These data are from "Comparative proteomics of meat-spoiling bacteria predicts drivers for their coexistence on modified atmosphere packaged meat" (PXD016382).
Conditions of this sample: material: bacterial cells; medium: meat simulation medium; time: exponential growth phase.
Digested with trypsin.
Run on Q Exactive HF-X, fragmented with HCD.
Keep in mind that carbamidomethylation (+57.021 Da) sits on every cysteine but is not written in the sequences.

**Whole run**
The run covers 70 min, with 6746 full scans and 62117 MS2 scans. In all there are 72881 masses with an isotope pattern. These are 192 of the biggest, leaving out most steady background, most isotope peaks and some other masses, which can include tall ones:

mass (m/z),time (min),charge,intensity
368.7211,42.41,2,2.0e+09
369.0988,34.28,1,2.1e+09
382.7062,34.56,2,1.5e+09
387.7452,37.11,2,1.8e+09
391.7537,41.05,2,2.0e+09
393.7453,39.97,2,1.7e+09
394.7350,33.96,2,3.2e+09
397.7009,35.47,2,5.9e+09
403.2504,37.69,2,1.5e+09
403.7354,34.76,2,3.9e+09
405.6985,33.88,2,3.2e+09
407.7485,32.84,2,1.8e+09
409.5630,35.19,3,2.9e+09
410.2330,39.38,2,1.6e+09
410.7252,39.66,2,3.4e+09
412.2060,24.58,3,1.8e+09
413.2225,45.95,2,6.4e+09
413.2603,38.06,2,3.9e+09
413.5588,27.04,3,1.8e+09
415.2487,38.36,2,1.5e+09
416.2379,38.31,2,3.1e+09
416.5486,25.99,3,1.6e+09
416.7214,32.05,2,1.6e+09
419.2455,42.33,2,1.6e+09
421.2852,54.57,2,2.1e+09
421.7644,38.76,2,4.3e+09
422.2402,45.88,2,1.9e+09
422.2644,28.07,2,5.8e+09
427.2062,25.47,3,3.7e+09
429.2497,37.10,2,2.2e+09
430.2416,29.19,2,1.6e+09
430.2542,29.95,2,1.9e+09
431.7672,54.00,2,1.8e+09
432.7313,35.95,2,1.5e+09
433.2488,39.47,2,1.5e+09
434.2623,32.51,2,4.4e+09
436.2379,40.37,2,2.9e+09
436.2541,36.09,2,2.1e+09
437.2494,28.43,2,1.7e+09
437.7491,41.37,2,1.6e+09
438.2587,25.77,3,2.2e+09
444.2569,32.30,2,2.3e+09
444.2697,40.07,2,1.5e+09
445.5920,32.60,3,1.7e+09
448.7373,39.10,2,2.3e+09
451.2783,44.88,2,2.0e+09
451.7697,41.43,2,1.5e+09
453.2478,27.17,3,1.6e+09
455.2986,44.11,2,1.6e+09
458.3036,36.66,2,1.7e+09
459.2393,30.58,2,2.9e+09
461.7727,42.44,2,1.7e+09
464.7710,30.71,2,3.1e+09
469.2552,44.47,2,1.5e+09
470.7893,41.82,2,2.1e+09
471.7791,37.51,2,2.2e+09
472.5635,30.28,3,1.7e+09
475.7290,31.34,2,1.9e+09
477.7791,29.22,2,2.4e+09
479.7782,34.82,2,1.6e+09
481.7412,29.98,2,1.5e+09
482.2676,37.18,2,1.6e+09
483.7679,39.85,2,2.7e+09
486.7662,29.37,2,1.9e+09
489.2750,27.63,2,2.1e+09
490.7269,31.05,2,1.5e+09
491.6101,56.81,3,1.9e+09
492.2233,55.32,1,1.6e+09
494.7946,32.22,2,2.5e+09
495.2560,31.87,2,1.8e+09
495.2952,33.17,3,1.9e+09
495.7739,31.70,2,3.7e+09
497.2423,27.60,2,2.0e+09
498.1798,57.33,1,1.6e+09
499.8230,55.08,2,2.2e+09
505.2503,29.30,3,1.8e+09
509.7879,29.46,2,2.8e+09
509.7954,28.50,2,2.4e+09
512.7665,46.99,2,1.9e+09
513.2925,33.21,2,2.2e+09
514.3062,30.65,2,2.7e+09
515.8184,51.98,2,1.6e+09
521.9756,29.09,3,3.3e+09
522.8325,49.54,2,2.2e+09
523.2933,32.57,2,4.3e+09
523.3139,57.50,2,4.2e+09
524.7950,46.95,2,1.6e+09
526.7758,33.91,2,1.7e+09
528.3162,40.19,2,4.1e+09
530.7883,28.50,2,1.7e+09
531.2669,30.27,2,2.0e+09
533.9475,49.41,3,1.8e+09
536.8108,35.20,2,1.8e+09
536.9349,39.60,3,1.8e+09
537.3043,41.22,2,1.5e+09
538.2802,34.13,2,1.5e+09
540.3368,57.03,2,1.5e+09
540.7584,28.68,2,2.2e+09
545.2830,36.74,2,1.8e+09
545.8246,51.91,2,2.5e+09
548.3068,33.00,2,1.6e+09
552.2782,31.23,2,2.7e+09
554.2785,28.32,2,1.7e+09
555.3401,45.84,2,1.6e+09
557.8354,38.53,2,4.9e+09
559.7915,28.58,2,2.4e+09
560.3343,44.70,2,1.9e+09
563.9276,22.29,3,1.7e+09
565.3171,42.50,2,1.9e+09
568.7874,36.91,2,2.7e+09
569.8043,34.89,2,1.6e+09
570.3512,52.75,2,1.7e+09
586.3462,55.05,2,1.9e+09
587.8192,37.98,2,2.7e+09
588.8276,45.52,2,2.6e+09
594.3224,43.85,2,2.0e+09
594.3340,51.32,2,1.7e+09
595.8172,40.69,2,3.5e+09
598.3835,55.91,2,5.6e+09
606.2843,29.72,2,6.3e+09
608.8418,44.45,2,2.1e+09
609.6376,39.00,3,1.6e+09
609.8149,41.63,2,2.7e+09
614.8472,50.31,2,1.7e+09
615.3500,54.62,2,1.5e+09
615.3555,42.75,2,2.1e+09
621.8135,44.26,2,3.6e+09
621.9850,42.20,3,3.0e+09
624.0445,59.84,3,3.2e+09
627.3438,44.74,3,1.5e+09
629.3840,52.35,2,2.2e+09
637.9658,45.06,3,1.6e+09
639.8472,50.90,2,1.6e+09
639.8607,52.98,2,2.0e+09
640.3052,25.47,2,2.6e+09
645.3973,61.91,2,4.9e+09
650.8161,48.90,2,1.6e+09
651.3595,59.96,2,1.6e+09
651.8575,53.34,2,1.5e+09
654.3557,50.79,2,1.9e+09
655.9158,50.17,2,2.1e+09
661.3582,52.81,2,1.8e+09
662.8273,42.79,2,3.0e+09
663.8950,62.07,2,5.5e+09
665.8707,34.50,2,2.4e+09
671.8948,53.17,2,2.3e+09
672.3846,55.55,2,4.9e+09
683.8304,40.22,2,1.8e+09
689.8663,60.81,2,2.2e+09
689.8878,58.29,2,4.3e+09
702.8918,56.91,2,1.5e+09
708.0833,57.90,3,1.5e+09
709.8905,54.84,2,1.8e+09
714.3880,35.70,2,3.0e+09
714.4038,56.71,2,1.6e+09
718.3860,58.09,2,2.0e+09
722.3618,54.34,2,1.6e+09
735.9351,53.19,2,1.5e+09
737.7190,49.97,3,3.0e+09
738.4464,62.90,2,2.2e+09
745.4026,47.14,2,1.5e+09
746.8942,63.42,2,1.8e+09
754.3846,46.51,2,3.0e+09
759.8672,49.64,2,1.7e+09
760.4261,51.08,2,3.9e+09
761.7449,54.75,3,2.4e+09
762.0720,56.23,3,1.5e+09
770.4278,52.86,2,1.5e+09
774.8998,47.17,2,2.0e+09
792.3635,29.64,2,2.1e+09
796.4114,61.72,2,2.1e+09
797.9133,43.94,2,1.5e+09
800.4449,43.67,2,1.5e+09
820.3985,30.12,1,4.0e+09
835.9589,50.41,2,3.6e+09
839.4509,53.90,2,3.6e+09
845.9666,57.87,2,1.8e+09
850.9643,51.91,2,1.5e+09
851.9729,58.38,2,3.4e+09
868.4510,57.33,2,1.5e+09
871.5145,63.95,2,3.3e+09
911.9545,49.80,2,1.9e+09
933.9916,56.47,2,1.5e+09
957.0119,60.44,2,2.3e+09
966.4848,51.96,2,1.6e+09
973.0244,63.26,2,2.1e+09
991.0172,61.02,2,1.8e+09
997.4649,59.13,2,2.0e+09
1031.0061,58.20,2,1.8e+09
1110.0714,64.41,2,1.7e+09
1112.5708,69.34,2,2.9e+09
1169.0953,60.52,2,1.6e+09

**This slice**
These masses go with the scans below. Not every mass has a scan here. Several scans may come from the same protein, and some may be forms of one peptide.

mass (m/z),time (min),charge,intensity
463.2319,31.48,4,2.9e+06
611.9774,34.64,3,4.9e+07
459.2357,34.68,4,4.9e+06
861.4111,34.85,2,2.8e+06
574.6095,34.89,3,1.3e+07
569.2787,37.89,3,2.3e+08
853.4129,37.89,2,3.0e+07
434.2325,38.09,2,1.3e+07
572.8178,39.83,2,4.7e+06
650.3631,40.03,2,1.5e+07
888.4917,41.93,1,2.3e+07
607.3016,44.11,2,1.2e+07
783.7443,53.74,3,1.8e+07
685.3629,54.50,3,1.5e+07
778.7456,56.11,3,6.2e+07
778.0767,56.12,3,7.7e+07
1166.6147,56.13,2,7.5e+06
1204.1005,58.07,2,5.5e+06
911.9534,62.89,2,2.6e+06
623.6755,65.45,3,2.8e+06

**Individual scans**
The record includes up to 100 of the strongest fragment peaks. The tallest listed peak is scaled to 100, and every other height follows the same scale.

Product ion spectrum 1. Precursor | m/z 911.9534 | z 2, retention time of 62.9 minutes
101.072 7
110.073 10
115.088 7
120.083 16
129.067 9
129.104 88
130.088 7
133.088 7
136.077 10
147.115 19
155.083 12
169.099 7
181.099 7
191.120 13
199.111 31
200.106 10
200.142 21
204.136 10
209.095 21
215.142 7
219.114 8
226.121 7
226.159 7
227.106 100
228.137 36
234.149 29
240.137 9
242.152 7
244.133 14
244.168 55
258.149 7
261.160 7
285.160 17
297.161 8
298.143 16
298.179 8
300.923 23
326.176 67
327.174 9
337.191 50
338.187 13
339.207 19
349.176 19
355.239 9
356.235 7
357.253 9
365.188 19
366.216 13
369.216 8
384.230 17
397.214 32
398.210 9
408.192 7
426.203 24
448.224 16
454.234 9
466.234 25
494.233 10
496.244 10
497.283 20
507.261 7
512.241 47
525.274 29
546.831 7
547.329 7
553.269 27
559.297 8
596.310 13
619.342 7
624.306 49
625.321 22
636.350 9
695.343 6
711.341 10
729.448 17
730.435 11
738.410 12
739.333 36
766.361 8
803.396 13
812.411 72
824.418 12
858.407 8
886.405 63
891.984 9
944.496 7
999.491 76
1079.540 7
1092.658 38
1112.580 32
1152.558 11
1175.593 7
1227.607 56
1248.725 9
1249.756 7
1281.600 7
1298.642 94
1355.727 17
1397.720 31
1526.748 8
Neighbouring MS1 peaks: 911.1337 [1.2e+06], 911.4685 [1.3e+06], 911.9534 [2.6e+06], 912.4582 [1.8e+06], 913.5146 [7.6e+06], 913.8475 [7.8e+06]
ID: AGAPEVADILFDAGFDSK [highly likely]
Fragment annotation: 147.12: y1+; 234.15: y2+; 349.18: y3+; 496.24: y4+; 553.27: y5+; 624.31: y6+; 739.33: y7+; 886.41: y8+; 999.49: y9+; 1112.58: y10+; 1227.61: y11+; 1298.64: y12+; 1397.72: y13+; 1526.75: y14+; 812.41: y15++; 129.07: b2+; 200.11: b3+; 297.16: b4+; 426.20: b5+; 525.27: b6+; 596.31: b7+; 711.34: b8+; 824.42: b9+; 129.10: y1-H2O+; 130.09: y1-NH3+; 1281.60: y12-NH3+; 803.40: y15-H2O++; 408.19: b5-H2O+; 507.26: b6-H2O+; 101.07: a2+; 398.21: a5+; 226.12: internal-GAP; 298.14: internal-APE; 326.18: internal-PEV; 397.21: internal-APEV; 512.24: internal-PEVAD; 120.08: immonium F

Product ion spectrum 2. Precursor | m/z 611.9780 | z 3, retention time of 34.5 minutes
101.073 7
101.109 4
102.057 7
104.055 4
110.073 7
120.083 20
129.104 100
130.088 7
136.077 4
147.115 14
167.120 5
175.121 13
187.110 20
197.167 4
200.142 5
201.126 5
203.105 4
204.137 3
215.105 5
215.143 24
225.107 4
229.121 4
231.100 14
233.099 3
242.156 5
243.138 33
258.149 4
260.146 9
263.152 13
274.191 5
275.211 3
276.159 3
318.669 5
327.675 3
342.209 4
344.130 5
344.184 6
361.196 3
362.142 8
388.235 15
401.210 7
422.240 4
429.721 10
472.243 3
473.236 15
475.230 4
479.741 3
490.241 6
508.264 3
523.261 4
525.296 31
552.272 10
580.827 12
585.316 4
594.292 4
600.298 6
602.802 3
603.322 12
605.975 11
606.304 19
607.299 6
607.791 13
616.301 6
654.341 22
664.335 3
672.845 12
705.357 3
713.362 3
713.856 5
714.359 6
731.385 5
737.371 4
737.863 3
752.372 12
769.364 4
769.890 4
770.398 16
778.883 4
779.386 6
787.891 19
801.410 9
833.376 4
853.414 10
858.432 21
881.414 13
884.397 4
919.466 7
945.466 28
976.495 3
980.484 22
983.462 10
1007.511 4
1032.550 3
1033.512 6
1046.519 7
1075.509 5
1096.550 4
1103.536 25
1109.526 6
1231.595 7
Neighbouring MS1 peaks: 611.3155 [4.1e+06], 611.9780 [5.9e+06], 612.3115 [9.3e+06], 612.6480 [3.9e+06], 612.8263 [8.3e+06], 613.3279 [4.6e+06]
ID: KMTELQGTSGFEHNVR [almost certain]
Fragment annotation: 175.12: y1+; 274.19: y2+; 388.24: y3+; 525.30: y4+; 263.15: y4++; 654.34: y5+; 327.68: y5++; 801.41: y6+; 401.21: y6++; 858.43: y7+; 429.72: y7++; 945.47: y8+; 473.24: y8++; 1046.52: y9+; 1103.54: y10+; 552.27: y10++; 1231.60: y11+; 616.30: y11++; 672.85: y12++; 737.37: y13++; 787.89: y14++; 853.41: y15++; 260.15: b2+; 361.20: b3+; 490.24: b4+; 603.32: b5+; 731.39: b6+; 976.50: b9+; 1033.51: b10+; 508.26: y4-NH3+; 318.67: y5-H2O++; 607.30: y11-H2O++; 607.79: y11-NH3++; 664.34: y12-NH3++; 778.88: y14-H2O++; 779.39: y14-NH3++; 585.32: b5-H2O+; 714.36: b6-NH3+; 770.40: b7-H2O+; 479.74: b9-H2O++; 101.11: a1+; 605.98: precursor-H2O+++; 606.30: precursor-NH3+++; 203.11: internal-TE-CO; 231.10: internal-TE; 233.10: internal-MT; 344.13: internal-MTE-H2O; 344.18: internal-TEL; 362.14: internal-MTE; 472.24: internal-TELQ; 475.23: internal-MTEL; 101.07: immonium Q; 102.06: immonium E; 104.06: immonium M; 110.07: immonium H; 120.08: immonium F
Probably mixed in: IEVETQSTMGK, charge 2, m/z 611.81; its peaks: 147.12: y1+; 204.14: y2+; 243.14: b2+; 342.21: b3+; 523.26: y5+; 752.37: y7+; 881.41: y8+; 980.48: y9+; 1109.53: y10+

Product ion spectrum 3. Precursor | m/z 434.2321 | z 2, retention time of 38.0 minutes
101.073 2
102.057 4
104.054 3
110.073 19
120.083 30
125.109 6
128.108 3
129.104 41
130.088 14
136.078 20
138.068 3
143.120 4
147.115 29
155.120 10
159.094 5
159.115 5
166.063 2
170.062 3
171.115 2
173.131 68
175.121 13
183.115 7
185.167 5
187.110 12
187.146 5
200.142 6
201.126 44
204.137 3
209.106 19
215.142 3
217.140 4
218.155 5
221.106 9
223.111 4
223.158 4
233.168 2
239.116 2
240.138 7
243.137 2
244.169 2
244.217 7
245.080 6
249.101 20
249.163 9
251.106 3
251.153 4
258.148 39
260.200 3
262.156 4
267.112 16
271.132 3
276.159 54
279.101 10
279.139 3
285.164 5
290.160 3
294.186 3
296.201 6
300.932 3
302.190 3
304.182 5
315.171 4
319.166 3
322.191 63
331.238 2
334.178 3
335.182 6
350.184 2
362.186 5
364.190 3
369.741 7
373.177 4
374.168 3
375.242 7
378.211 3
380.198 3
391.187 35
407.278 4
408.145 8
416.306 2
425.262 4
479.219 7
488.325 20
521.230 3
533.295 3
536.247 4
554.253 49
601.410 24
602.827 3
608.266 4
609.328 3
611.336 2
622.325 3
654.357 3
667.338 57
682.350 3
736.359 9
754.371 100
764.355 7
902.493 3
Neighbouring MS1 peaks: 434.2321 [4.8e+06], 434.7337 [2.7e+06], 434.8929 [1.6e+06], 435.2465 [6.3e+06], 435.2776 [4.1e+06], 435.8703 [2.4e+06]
ID: LSLYDEK [almost certain]
Fragment annotation: 147.12: y1+; 276.16: y2+; 391.19: y3+; 554.25: y4+; 667.34: y5+; 754.37: y6+; 201.13: b2+; 129.10: y1-H2O+; 130.09: y1-NH3+; 258.15: y2-H2O+; 373.18: y3-H2O+; 536.25: y4-H2O+; 736.36: y6-H2O+; 183.12: b2-H2O+; 296.20: b3-H2O+; 173.13: a2+; 245.08: internal-DE; 251.11: internal-YD-CO; 279.10: internal-YD; 364.19: internal-SLY; 408.15: internal-YDE; 479.22: internal-SLYD; 521.23: internal-LYDE; 102.06: immonium E; 136.08: immonium Y

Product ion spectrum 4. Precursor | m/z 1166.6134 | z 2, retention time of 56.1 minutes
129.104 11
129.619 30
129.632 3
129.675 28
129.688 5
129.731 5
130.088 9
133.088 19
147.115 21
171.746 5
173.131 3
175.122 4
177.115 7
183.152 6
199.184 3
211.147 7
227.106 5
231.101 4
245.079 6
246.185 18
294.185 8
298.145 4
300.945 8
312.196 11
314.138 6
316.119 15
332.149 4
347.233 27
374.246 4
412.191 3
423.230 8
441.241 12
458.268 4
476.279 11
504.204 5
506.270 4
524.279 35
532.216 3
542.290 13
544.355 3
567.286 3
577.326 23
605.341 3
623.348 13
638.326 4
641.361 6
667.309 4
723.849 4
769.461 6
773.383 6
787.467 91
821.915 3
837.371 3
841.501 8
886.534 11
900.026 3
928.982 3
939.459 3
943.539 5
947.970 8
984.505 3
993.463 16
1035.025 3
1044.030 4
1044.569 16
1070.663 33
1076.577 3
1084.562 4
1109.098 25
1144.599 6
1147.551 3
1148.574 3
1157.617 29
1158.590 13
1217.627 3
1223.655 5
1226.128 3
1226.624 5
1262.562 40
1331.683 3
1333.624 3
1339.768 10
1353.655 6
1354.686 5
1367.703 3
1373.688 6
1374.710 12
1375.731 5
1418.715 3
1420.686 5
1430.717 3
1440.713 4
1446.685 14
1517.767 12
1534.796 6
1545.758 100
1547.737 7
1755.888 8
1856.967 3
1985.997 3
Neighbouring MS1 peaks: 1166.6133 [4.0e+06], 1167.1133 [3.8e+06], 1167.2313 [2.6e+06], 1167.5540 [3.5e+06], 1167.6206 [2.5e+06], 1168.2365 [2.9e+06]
ID: DEAMSFGVRPGDAIVPLTETVK [almost certain]
Fragment annotation: 147.12: y1+; 246.19: y2+; 347.23: y3+; 476.28: y4+; 577.33: y5+; 787.47: y7+; 886.53: y8+; 1070.66: y10+; 1339.77: y13+; 900.03: y17++; 943.54: y18++; 1044.57: y20++; 1109.10: y21++; 245.08: b2+; 316.12: b3+; 993.46: b9+; 1147.55: b11+; 1262.56: b12+; 667.31: b13++; 1446.69: b14+; 723.85: b14++; 1545.76: b15+; 773.38: b15++; 821.92: b16++; 1755.89: b17+; 1856.97: b18+; 928.98: b18++; 1986.00: b19+; 1044.03: b20++; 129.10: y1-H2O+; 130.09: y1-NH3+; 458.27: y4-H2O+; 769.46: y7-H2O+; 984.51: b19-H2O++; 1035.03: b20-H2O++; 1084.56: b21-H2O++; 1517.77: a15+; 1157.62: precursor-H2O++; 183.15: internal-PL-CO; 211.15: internal-PL; 231.10: internal-TE; 294.19: internal-PLT-H2O; 312.20: internal-PLT; 314.14: internal-TET-H2O; 332.15: internal-TET; 441.24: internal-PLTE; 542.29: internal-PLTET; 641.36: internal-PLTETV

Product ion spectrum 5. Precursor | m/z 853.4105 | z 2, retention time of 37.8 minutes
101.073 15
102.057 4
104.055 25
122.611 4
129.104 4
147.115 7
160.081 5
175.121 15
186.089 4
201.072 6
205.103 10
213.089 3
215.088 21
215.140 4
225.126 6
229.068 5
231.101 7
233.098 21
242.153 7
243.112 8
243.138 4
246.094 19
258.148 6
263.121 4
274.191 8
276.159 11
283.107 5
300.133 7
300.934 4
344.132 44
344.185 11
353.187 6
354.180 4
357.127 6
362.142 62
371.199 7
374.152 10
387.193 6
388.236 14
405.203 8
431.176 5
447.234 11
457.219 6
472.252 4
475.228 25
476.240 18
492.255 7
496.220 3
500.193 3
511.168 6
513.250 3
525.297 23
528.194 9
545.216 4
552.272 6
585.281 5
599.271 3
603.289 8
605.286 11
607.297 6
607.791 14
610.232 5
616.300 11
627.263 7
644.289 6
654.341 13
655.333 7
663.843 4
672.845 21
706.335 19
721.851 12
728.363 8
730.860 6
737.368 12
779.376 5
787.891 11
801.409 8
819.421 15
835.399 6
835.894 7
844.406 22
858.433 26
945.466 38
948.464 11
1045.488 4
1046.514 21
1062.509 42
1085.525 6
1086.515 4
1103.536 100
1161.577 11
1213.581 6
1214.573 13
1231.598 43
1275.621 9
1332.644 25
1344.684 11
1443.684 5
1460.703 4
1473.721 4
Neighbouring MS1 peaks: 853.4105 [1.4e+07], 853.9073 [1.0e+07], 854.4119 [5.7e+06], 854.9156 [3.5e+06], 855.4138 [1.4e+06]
Against scan 2, the neutral mass is about 128.11 Da lighter. Shared peaks include that scan's y9+, y10+, y10++, y11+, y11++, y12++, y13++ and y14++. Shifted by that mass: scan 2's b4+ to 362.14 (b3+ here), b5+ to 475.23 (b4+ here), b6+ to 603.29 (b5+ here).
ID: MTELQGTSGFEHNVR [almost certain]
Fragment annotation: 175.12: y1+; 274.19: y2+; 388.24: y3+; 525.30: y4+; 654.34: y5+; 801.41: y6+; 858.43: y7+; 945.47: y8+; 1046.51: y9+; 1103.54: y10+; 552.27: y10++; 1231.60: y11+; 616.30: y11++; 1344.68: y12+; 672.85: y12++; 1473.72: y13+; 737.37: y13++; 787.89: y14++; 233.10: b2+; 362.14: b3+; 475.23: b4+; 603.29: b5+; 1085.53: y10-H2O+; 1086.52: y10-NH3+; 1213.58: y11-H2O+; 1214.57: y11-NH3+; 607.30: y11-H2O++; 607.79: y11-NH3++; 663.84: y12-H2O++; 728.36: y13-H2O++; 779.38: y14-NH3++; 215.09: b2-H2O+; 344.13: b3-H2O+; 457.22: b4-H2O+; 585.28: b5-H2O+; 205.10: a2+; 447.23: a4+; 844.41: precursor-H2O++; 186.09: internal-QG; 213.09: internal-TE-H2O; 215.14: internal-EL-CO; 225.13: internal-EL-H2O; 231.10: internal-TE; 242.15: internal-LQ; 243.14: internal-EL; 344.19: internal-TEL; 353.19: internal-ELQ-H2O; 371.20: internal-ELQ; 101.07: immonium Q; 102.06: immonium E; 104.06: immonium M

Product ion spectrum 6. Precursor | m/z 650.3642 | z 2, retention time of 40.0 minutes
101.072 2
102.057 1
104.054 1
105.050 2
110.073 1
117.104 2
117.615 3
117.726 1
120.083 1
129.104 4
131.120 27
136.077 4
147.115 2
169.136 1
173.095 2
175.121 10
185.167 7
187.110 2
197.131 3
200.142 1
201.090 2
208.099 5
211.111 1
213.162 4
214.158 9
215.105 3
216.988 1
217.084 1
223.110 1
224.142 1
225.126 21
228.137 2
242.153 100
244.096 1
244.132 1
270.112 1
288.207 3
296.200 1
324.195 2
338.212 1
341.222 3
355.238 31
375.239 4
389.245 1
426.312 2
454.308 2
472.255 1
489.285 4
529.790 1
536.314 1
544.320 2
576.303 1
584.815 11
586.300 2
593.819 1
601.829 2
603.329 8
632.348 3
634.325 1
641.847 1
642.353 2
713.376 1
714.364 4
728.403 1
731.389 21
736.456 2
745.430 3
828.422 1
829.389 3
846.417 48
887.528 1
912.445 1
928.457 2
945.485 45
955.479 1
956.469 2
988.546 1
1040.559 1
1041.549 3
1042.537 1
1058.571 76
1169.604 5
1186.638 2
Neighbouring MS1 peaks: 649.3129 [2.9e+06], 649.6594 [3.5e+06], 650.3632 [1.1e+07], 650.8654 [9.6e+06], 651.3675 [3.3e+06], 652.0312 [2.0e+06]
ID: IQLVDQNNSIR [almost certain]
Fragment annotation: 175.12: y1+; 288.21: y2+; 375.24: y3+; 489.29: y4+; 603.33: y5+; 731.39: y6+; 846.42: y7+; 945.49: y8+; 1058.57: y9+; 529.79: y9++; 1186.64: y10+; 593.82: y10++; 242.15: b2+; 355.24: b3+; 454.31: b4+; 472.26: y4-NH3+; 586.30: y5-NH3+; 713.38: y6-H2O+; 714.36: y6-NH3+; 829.39: y7-NH3+; 928.46: y8-NH3+; 1040.56: y9-H2O+; 1041.55: y9-NH3+; 1169.60: y10-NH3+; 584.82: y10-H2O++; 224.14: b2-H2O+; 225.13: b2-NH3+; 338.21: b3-NH3+; 214.16: a2+; 426.31: a4+; 641.85: precursor-NH3++; 185.17: internal-LV-CO; 187.11: internal-VD-CO; 213.16: internal-LV; 215.11: internal-VD; 244.10: internal-DQ; 341.22: internal-QLV; 101.07: immonium Q; 642.35: precursor-NH3++ M+1

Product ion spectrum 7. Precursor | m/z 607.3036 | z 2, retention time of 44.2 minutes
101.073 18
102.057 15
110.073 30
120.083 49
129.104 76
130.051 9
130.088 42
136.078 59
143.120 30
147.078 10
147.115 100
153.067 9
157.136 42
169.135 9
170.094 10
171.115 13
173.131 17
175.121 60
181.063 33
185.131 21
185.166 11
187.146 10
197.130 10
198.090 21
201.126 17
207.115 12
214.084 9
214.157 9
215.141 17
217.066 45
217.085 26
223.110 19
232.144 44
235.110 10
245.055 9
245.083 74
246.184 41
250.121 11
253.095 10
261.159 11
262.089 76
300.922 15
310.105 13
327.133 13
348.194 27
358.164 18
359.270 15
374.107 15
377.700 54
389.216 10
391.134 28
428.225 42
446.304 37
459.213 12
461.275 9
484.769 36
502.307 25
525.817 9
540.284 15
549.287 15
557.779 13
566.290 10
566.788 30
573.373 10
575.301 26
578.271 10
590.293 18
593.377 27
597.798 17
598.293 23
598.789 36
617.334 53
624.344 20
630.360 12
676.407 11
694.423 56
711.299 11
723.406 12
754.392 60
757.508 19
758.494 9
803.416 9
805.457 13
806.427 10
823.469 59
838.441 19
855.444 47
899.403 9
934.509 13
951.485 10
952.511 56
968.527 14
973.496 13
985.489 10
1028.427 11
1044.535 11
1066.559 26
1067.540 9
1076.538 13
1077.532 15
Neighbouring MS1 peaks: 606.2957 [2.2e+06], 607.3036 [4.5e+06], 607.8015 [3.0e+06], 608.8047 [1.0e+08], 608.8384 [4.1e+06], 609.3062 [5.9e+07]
ID: M(ox)NEETFSLVK [almost certain]
Fragment annotation: 147.12: y1+; 246.18: y2+; 359.27: y3+; 446.30: y4+; 593.38: y5+; 694.42: y6+; 823.47: y7+; 952.51: y8+; 1066.56: y9+; 262.09: b2+; 391.13: b3+; 129.10: y1-H2O+; 130.09: y1-NH3+; 676.41: y6-H2O+; 805.46: y7-H2O+; 934.51: y8-H2O+; 198.09: b2-CH4SO+; 327.13: b3-CH4SO+; 374.11: b3-NH3+; 575.30: precursor-CH4SO++; 598.29: precursor-H2O++; 598.79: precursor-NH3++; 348.19: internal-FSL; 102.06: immonium E; 120.08: immonium F

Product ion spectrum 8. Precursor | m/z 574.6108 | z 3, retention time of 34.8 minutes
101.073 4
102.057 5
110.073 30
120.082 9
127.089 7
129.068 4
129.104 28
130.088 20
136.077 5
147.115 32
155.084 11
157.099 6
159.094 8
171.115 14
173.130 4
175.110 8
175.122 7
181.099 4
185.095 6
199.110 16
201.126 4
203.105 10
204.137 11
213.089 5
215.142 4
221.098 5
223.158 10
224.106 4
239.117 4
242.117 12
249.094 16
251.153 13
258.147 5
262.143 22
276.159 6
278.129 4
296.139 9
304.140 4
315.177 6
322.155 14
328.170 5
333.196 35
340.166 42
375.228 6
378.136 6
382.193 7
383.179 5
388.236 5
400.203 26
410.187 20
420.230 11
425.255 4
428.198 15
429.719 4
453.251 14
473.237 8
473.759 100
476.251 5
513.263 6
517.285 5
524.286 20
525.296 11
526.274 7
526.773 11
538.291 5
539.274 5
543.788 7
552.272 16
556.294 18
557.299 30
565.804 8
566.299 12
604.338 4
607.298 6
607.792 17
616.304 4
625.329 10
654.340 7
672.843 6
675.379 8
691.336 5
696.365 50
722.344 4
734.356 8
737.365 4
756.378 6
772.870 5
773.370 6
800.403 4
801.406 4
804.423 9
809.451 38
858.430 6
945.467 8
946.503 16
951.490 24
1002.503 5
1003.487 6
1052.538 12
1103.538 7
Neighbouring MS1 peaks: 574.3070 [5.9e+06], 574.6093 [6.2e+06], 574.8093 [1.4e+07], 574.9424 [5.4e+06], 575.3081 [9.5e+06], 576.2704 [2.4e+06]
Compared with scan 5, this peptide measures about 16.00 Da heavier. Recurring here: that scan's y6+, y7+, y8+, y10+, y10++, y11++, y12++ and y13++.
ID: M(ox)TELQGTSGFEHNVR [almost certain]
Fragment annotation: 175.12: y1+; 388.24: y3+; 525.30: y4+; 654.34: y5+; 801.41: y6+; 858.43: y7+; 429.72: y7++; 945.47: y8+; 473.24: y8++; 1103.54: y10+; 552.27: y10++; 616.30: y11++; 672.84: y12++; 737.37: y13++; 249.09: b2+; 378.14: b3+; 607.30: y11-H2O++; 607.79: y11-NH3++; 185.10: b2-CH4SO+; 221.10: a2+; 101.07: immonium Q; 102.06: immonium E; 110.07: immonium H; 120.08: immonium F
Probably mixed in: TTHIASYLDK, charge 2, m/z 574.81; its peaks: 147.12: y1+; 203.11: b2+; 262.14: y2+; 340.17: b3+; 375.23: y3+; 453.25: b4+; 524.29: b5+; 538.29: y4+; 625.33: y5+; 696.37: y6+; 809.45: y7+; 1002.50: b9+

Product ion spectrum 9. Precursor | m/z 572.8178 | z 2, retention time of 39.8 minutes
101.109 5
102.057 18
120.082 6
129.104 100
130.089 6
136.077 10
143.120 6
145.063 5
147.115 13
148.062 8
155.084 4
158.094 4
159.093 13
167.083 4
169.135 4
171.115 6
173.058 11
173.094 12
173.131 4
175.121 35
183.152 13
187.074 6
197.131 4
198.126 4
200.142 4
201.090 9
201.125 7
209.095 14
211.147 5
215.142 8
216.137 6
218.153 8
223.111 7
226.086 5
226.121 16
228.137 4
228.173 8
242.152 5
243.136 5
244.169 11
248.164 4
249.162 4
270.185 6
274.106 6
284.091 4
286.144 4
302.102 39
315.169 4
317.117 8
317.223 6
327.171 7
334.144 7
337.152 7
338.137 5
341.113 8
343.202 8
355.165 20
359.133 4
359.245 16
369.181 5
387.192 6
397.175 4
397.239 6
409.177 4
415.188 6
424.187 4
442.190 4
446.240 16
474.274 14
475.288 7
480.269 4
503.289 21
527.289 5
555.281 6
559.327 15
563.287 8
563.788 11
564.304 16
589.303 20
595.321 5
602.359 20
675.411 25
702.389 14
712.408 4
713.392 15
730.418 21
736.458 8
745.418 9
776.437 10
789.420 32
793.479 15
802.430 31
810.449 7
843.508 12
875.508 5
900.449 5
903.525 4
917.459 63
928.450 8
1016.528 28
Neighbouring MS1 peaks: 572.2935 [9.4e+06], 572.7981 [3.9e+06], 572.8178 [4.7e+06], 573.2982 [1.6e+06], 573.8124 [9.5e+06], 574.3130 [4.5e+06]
ID: KVDGWIGVDR [almost certain]
Fragment annotation: 175.12: y1+; 446.24: y4+; 559.33: y5+; 802.43: y7+; 917.46: y8+; 1016.53: y9+; 228.17: b2+; 343.20: b3+; 158.09: y1-NH3+; 211.15: b2-NH3+; 101.11: a1+; 564.30: precursor-NH3++; 270.19: internal-IGV; 159.09: immonium W

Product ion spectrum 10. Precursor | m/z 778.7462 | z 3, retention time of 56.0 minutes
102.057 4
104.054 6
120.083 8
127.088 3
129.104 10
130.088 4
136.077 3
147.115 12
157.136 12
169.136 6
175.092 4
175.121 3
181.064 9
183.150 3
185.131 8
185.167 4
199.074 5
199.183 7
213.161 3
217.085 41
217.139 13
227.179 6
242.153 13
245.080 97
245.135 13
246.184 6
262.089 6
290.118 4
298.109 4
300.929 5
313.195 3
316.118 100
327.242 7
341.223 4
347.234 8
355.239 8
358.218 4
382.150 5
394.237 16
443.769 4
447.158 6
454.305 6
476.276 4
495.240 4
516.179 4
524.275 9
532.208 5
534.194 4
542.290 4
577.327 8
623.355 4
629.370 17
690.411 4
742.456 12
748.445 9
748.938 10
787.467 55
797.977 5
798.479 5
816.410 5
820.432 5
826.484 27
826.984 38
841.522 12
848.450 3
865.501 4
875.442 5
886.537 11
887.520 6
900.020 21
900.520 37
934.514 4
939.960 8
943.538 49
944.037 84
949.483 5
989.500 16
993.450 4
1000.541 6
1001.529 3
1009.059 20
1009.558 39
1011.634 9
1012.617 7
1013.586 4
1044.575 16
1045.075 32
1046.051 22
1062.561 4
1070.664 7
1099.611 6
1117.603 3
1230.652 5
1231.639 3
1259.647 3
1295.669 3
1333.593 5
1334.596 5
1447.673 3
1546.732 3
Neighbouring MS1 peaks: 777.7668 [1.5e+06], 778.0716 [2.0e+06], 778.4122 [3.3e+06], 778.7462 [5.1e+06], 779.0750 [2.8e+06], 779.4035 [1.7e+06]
ID: DEAMSFGVRPGDAIVPLTETVK isolated at M+2 [almost certain]
Fragment annotation: 147.12: y1+; 246.18: y2+; 347.23: y3+; 476.28: y4+; 577.33: y5+; 690.41: y6+; 787.47: y7+; 394.24: y7++; 886.54: y8+; 443.77: y8++; 1070.66: y10+; 748.45: y14++; 797.98: y15++; 826.48: y16++; 900.02: y17++; 943.54: y18++; 1009.06: y19++; 1044.58: y20++; 245.08: b2+; 316.12: b3+; 447.16: b4+; 534.19: b5+; 993.45: b9+; 1333.59: b13+; 129.10: y1-H2O+; 130.09: y1-NH3+; 1000.54: y19-NH3++; 298.11: b3-H2O+; 516.18: b5-H2O+; 217.09: a2+; 157.14: internal-AI-CO; 185.13: internal-AI; 185.17: internal-IV-CO; 213.16: internal-IV; 542.29: internal-PLTET; 102.06: immonium E; 104.05: immonium M; 120.08: immonium F; 798.48: y15++ M+1; 826.98: y16++ M+1; 900.52: y17++ M+1; 944.04: y18++ M+1; 1009.56: y19++ M+1; 1045.08: y20++ M+1; 1334.60: b13+ M+1

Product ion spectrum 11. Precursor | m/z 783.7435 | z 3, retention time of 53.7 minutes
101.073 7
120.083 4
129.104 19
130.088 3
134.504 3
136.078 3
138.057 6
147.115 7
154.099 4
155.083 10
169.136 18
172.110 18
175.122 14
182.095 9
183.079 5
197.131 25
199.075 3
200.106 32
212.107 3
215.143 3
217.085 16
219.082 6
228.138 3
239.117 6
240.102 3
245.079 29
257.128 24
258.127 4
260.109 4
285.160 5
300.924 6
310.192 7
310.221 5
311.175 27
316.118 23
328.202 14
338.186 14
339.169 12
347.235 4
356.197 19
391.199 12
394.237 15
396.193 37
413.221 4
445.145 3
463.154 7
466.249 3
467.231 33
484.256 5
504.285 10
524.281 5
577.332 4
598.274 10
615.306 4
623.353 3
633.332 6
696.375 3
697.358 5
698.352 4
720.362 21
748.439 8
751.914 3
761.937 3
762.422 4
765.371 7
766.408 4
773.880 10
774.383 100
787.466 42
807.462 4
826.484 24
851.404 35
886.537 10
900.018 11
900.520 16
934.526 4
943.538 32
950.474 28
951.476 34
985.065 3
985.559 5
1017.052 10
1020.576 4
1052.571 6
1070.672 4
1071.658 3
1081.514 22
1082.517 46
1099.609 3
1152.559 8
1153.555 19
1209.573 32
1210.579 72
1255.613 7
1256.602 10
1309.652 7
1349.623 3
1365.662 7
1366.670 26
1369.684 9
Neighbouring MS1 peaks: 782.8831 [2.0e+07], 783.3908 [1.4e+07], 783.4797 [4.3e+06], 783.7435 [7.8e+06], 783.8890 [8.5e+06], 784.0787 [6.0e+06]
ID: DEAM(ox)SFGVRPGDAIVPLTETVK isolated at M+1 [highly likely]
Fragment annotation: 147.12: y1+; 347.24: y3+; 577.33: y5+; 787.47: y7+; 394.24: y7++; 886.54: y8+; 748.44: y14++; 826.48: y16++; 900.02: y17++; 943.54: y18++; 1017.05: y19++; 1052.57: y20++; 245.08: b2+; 316.12: b3+; 463.15: b4+; 129.10: y1-H2O+; 130.09: y1-NH3+; 934.53: y18-H2O++; 1020.58: y20-CH4SO++; 445.15: b4-H2O+; 217.09: a2+; 120.08: immonium F; 900.52: y17++ M+1

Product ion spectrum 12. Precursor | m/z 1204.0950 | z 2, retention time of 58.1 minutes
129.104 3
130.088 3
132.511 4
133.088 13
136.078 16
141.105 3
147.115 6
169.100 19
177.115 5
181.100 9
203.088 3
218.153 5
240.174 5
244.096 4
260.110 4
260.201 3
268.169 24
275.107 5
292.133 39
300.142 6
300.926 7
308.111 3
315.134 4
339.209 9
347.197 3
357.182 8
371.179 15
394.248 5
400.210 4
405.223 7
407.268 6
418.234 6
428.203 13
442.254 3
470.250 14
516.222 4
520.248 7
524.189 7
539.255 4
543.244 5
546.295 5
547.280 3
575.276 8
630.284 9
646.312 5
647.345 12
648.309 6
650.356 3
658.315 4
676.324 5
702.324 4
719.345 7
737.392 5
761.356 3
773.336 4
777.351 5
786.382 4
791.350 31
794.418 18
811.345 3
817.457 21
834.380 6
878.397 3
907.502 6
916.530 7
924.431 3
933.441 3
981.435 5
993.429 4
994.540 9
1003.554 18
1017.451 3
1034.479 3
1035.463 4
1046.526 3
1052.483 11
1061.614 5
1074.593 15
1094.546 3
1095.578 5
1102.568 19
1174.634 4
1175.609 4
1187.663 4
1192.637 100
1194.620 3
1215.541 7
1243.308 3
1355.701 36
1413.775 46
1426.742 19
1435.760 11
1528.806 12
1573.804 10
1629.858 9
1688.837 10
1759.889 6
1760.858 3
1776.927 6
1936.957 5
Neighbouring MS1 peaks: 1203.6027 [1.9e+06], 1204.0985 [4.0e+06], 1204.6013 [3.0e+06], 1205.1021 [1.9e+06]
ID: YQLDQADFAYPTSLGSNEFLK [almost certain]
Fragment annotation: 147.12: y1+; 260.20: y2+; 407.27: y3+; 650.36: y5+; 737.39: y6+; 794.42: y7+; 907.50: y8+; 994.54: y9+; 1095.58: y10+; 1192.64: y11+; 1355.70: y12+; 1426.74: y13+; 1573.80: y14+; 1688.84: y15+; 1759.89: y16+; 292.13: b2+; 405.22: b3+; 520.25: b4+; 648.31: b5+; 719.35: b6+; 834.38: b7+; 981.44: b8+; 1052.48: b9+; 1215.54: b10+; 129.10: y1-H2O+; 130.09: y1-NH3+; 1174.63: y11-H2O+; 1175.61: y11-NH3+; 275.11: b2-NH3+; 702.32: b6-NH3+; 1034.48: b9-H2O+; 1035.46: b9-NH3+; 315.13: internal-DQA; 357.18: internal-QLD; 136.08: immonium Y

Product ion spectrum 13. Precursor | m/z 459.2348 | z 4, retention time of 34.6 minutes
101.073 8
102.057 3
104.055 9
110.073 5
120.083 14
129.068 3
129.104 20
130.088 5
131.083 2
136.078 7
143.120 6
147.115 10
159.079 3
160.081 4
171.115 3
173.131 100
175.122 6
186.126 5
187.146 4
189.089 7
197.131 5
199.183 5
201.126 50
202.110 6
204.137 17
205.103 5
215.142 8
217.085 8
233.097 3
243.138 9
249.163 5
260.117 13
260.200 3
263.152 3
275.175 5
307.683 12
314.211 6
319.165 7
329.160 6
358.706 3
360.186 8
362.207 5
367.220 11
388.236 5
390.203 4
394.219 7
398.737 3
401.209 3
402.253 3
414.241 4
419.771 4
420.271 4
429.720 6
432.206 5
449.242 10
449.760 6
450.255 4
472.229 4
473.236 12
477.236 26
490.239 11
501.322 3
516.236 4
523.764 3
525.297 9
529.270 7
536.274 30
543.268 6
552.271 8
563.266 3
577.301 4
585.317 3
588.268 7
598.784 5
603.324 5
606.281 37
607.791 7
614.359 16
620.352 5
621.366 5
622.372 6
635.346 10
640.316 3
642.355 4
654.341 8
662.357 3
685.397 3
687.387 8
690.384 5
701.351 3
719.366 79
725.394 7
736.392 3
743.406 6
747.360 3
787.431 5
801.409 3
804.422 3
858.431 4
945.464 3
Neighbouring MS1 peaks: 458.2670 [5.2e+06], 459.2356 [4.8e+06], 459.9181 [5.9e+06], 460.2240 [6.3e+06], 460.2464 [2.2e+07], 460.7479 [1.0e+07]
The same neutral mass as scan 2, in a different charge state and at about the same time. Recurring here: scan 2's y5+, y6+, y6++, y7+, y7++, y8+, y8++ and y10++.
ID: KMTELQGTSGFEHNVR [almost certain]
Fragment annotation: 175.12: y1+; 388.24: y3+; 525.30: y4+; 263.15: y4++; 654.34: y5+; 801.41: y6+; 401.21: y6++; 858.43: y7+; 429.72: y7++; 945.46: y8+; 473.24: y8++; 523.76: y9++; 552.27: y10++; 490.24: b4+; 603.32: b5+; 543.27: y10-H2O++; 607.79: y11-NH3++; 472.23: b4-H2O+; 585.32: b5-H2O+; 101.07: immonium Q; 102.06: immonium E; 104.06: immonium M; 110.07: immonium H; 120.08: immonium F
Probably mixed in: GKLDDLTVSSSAGK, charge 3, m/z 459.92; its peaks: 147.12: y1+; 186.13: b2+; 204.14: y2+; 275.18: y3+; 362.21: y4+; 414.24: b4+; 449.24: y5+; 529.27: b5+; 536.27: y6+; 635.35: y7+; 642.36: b6+; 736.39: y8+; 743.41: b7+

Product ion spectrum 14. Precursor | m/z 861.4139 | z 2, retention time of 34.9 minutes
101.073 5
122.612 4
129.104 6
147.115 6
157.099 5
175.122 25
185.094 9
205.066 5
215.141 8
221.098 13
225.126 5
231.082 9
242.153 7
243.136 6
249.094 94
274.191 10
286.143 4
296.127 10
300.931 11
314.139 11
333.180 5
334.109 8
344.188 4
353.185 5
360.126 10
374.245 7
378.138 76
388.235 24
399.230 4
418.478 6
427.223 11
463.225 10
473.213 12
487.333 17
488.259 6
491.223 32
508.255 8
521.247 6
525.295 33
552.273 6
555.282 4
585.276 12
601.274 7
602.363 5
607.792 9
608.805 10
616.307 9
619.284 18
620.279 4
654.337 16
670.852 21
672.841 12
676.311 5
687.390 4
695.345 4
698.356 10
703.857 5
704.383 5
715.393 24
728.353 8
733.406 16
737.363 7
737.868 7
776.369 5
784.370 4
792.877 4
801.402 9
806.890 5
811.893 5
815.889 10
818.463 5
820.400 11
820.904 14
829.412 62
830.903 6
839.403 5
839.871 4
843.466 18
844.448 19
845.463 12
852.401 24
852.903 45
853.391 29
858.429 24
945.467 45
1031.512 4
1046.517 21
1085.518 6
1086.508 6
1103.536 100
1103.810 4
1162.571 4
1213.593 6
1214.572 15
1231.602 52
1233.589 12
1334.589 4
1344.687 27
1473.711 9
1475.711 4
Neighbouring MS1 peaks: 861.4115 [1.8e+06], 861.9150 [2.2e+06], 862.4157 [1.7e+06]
Same neutral mass as scan 8, at another charge and at about the same time. Recurring here: scan 8's y6+, y7+, y8+, y10+, y10++, y11++, y12++ and y13++.
ID: M(ox)TELQGTSGFEHNVR [almost certain]
Fragment annotation: 175.12: y1+; 274.19: y2+; 388.24: y3+; 525.30: y4+; 654.34: y5+; 801.40: y6+; 858.43: y7+; 945.47: y8+; 1046.52: y9+; 1103.54: y10+; 552.27: y10++; 1231.60: y11+; 616.31: y11++; 1344.69: y12+; 672.84: y12++; 1473.71: y13+; 737.36: y13++; 249.09: b2+; 378.14: b3+; 491.22: b4+; 619.28: b5+; 676.31: b6+; 1334.59: b12+; 1085.52: y10-H2O+; 1086.51: y10-NH3+; 1213.59: y11-H2O+; 1214.57: y11-NH3+; 607.79: y11-NH3++; 728.35: y13-H2O++; 185.09: b2-CH4SO+; 231.08: b2-H2O+; 314.14: b3-CH4SO+; 360.13: b3-H2O+; 427.22: b4-CH4SO+; 473.21: b4-H2O+; 555.28: b5-CH4SO+; 601.27: b5-H2O+; 221.10: a2+; 463.23: a4+; 829.41: precursor-CH4SO++; 852.40: precursor-H2O++; 852.90: precursor-NH3++; 215.14: internal-EL-CO; 225.13: internal-EL-H2O; 242.15: internal-LQ; 243.14: internal-EL; 344.19: internal-TEL; 101.07: immonium Q; 737.87: y13++ M+1

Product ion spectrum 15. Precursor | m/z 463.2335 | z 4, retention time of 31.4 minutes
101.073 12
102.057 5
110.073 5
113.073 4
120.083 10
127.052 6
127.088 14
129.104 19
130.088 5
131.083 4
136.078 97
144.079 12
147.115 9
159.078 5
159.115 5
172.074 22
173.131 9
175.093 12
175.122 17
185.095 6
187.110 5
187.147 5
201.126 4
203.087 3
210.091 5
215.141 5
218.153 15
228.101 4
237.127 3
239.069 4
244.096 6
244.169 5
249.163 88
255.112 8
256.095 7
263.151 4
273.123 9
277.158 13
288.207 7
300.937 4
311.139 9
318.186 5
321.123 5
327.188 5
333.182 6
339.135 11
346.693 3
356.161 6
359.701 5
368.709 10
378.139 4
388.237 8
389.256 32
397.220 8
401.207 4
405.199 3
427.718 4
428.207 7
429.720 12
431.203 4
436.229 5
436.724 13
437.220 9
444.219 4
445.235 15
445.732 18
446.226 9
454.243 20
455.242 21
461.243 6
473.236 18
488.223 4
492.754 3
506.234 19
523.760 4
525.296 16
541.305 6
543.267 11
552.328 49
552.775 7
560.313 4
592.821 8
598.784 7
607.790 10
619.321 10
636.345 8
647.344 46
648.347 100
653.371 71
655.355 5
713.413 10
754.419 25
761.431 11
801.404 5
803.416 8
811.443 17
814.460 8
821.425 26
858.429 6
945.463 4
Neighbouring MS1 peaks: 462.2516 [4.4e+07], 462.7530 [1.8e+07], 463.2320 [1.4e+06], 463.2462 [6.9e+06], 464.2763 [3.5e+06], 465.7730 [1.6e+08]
Against scan 2, the neutral mass is about 15.99 Da heavier. The peaks in common include scan 2's y4+, y4++, y6+, y6++, y7+, y7++, y8+ and y8++. Shifted by that mass: scan 2's b4+ to 506.23, b5+ to 619.32.
ID: KM(ox)TELQGTSGFEHNVR [highly likely]
Fragment annotation: 175.12: y1+; 388.24: y3+; 525.30: y4+; 263.15: y4++; 801.40: y6+; 401.21: y6++; 858.43: y7+; 429.72: y7++; 945.46: y8+; 473.24: y8++; 523.76: y9++; 506.23: b4+; 619.32: b5+; 598.78: b11++; 488.22: b13+++; 543.27: y10-H2O++; 607.79: y11-NH3++; 444.22: b8-H2O++; 101.07: immonium Q; 102.06: immonium E; 110.07: immonium H; 120.08: immonium F
Probably mixed in: NGTTYTLR, charge 2, m/z 463.25; its peaks: 172.07: b2+; 273.12: b3+; 288.21: y2+; 389.26: y3+; 653.37: y5+; 754.42: y6+; 811.44: y7+

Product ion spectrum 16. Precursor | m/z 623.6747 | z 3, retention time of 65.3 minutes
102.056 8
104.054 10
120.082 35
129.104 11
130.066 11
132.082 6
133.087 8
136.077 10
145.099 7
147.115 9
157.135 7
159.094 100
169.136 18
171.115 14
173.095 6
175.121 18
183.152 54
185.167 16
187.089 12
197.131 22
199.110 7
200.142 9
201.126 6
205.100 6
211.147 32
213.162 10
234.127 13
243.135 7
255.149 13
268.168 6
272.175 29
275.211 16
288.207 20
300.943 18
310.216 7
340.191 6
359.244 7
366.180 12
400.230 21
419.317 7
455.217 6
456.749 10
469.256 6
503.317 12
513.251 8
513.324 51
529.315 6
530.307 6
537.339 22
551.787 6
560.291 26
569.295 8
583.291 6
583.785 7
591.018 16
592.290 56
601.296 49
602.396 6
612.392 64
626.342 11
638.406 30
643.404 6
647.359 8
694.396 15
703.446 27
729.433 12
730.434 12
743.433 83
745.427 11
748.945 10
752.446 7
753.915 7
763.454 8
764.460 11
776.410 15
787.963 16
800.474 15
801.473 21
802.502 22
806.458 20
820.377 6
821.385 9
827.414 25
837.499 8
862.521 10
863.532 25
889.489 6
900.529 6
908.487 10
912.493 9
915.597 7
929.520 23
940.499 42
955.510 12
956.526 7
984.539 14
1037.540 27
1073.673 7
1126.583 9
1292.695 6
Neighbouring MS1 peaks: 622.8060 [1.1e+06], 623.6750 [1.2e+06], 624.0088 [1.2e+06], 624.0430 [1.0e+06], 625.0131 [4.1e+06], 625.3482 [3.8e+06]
ID: LDHFLSNLWMVLQPR [almost certain]
Fragment annotation: 175.12: y1+; 272.18: y2+; 513.32: y4+; 612.39: y5+; 743.43: y6+; 929.52: y7+; 366.18: b3+; 513.25: b4+; 626.34: b5+; 827.41: b7+; 940.50: b8+; 1126.58: b9+; 255.15: y2-NH3+; 912.49: y7-NH3+; 456.75: y7-NH3++; 201.13: a2+; 104.05: immonium M; 120.08: immonium F; 159.09: immonium W

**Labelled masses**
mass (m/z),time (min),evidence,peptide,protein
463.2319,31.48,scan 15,KM(ox)TELQGTSGFEHNVR,pepA
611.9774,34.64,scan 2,KMTELQGTSGFEHNVR,pepA
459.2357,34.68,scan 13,KMTELQGTSGFEHNVR,pepA
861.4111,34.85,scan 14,M(ox)TELQGTSGFEHNVR,pepA
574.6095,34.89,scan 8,M(ox)TELQGTSGFEHNVR,pepA
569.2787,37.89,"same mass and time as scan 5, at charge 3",MTELQGTSGFEHNVR,pepA
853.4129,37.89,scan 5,MTELQGTSGFEHNVR,pepA
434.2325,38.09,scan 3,LSLYDEK,Thiamine diphosphokinase (A0A5F0MCC7)
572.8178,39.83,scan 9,KVDGWIGVDR,Thiamine diphosphokinase (A0A5F0MCC7)
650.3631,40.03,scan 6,IQLVDQNNSIR,Thiamine diphosphokinase (A0A5F0MCC7)
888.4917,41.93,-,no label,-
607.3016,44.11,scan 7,M(ox)NEETFSLVK,pepA
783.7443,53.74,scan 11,DEAM(ox)SFGVRPGDAIVPLTETVK isolated at M+1,pepA
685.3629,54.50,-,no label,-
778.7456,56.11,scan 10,DEAMSFGVRPGDAIVPLTETVK isolated at M+2,pepA
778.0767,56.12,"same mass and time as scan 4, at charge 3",DEAMSFGVRPGDAIVPLTETVK,pepA
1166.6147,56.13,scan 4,DEAMSFGVRPGDAIVPLTETVK,pepA
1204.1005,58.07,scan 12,YQLDQADFAYPTSLGSNEFLK,Thiamine diphosphokinase (A0A5F0MCC7)
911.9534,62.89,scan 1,AGAPEVADILFDAGFDSK,pepA
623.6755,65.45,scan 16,LDHFLSNLWMVLQPR,Thiamine diphosphokinase (A0A5F0MCC7)

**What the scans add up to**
- Scans 1, 2, 4, 5, 7, 8, 10, 11, 13, 14 and 15: 5 peptides of Glutamyl aminopeptidase (pepA, A0A5F0MEF5). These scans cover residues 1-26 and 130-169 of its 359 residues.
- Scans 3, 6, 9, 12 and 16: 5 peptides of Thiamine diphosphokinase (CKN69_10830, A0A5F0MCC7). These scans cover residues 26-35, 110-124, 132-142 and 171-198 of its 217 residues.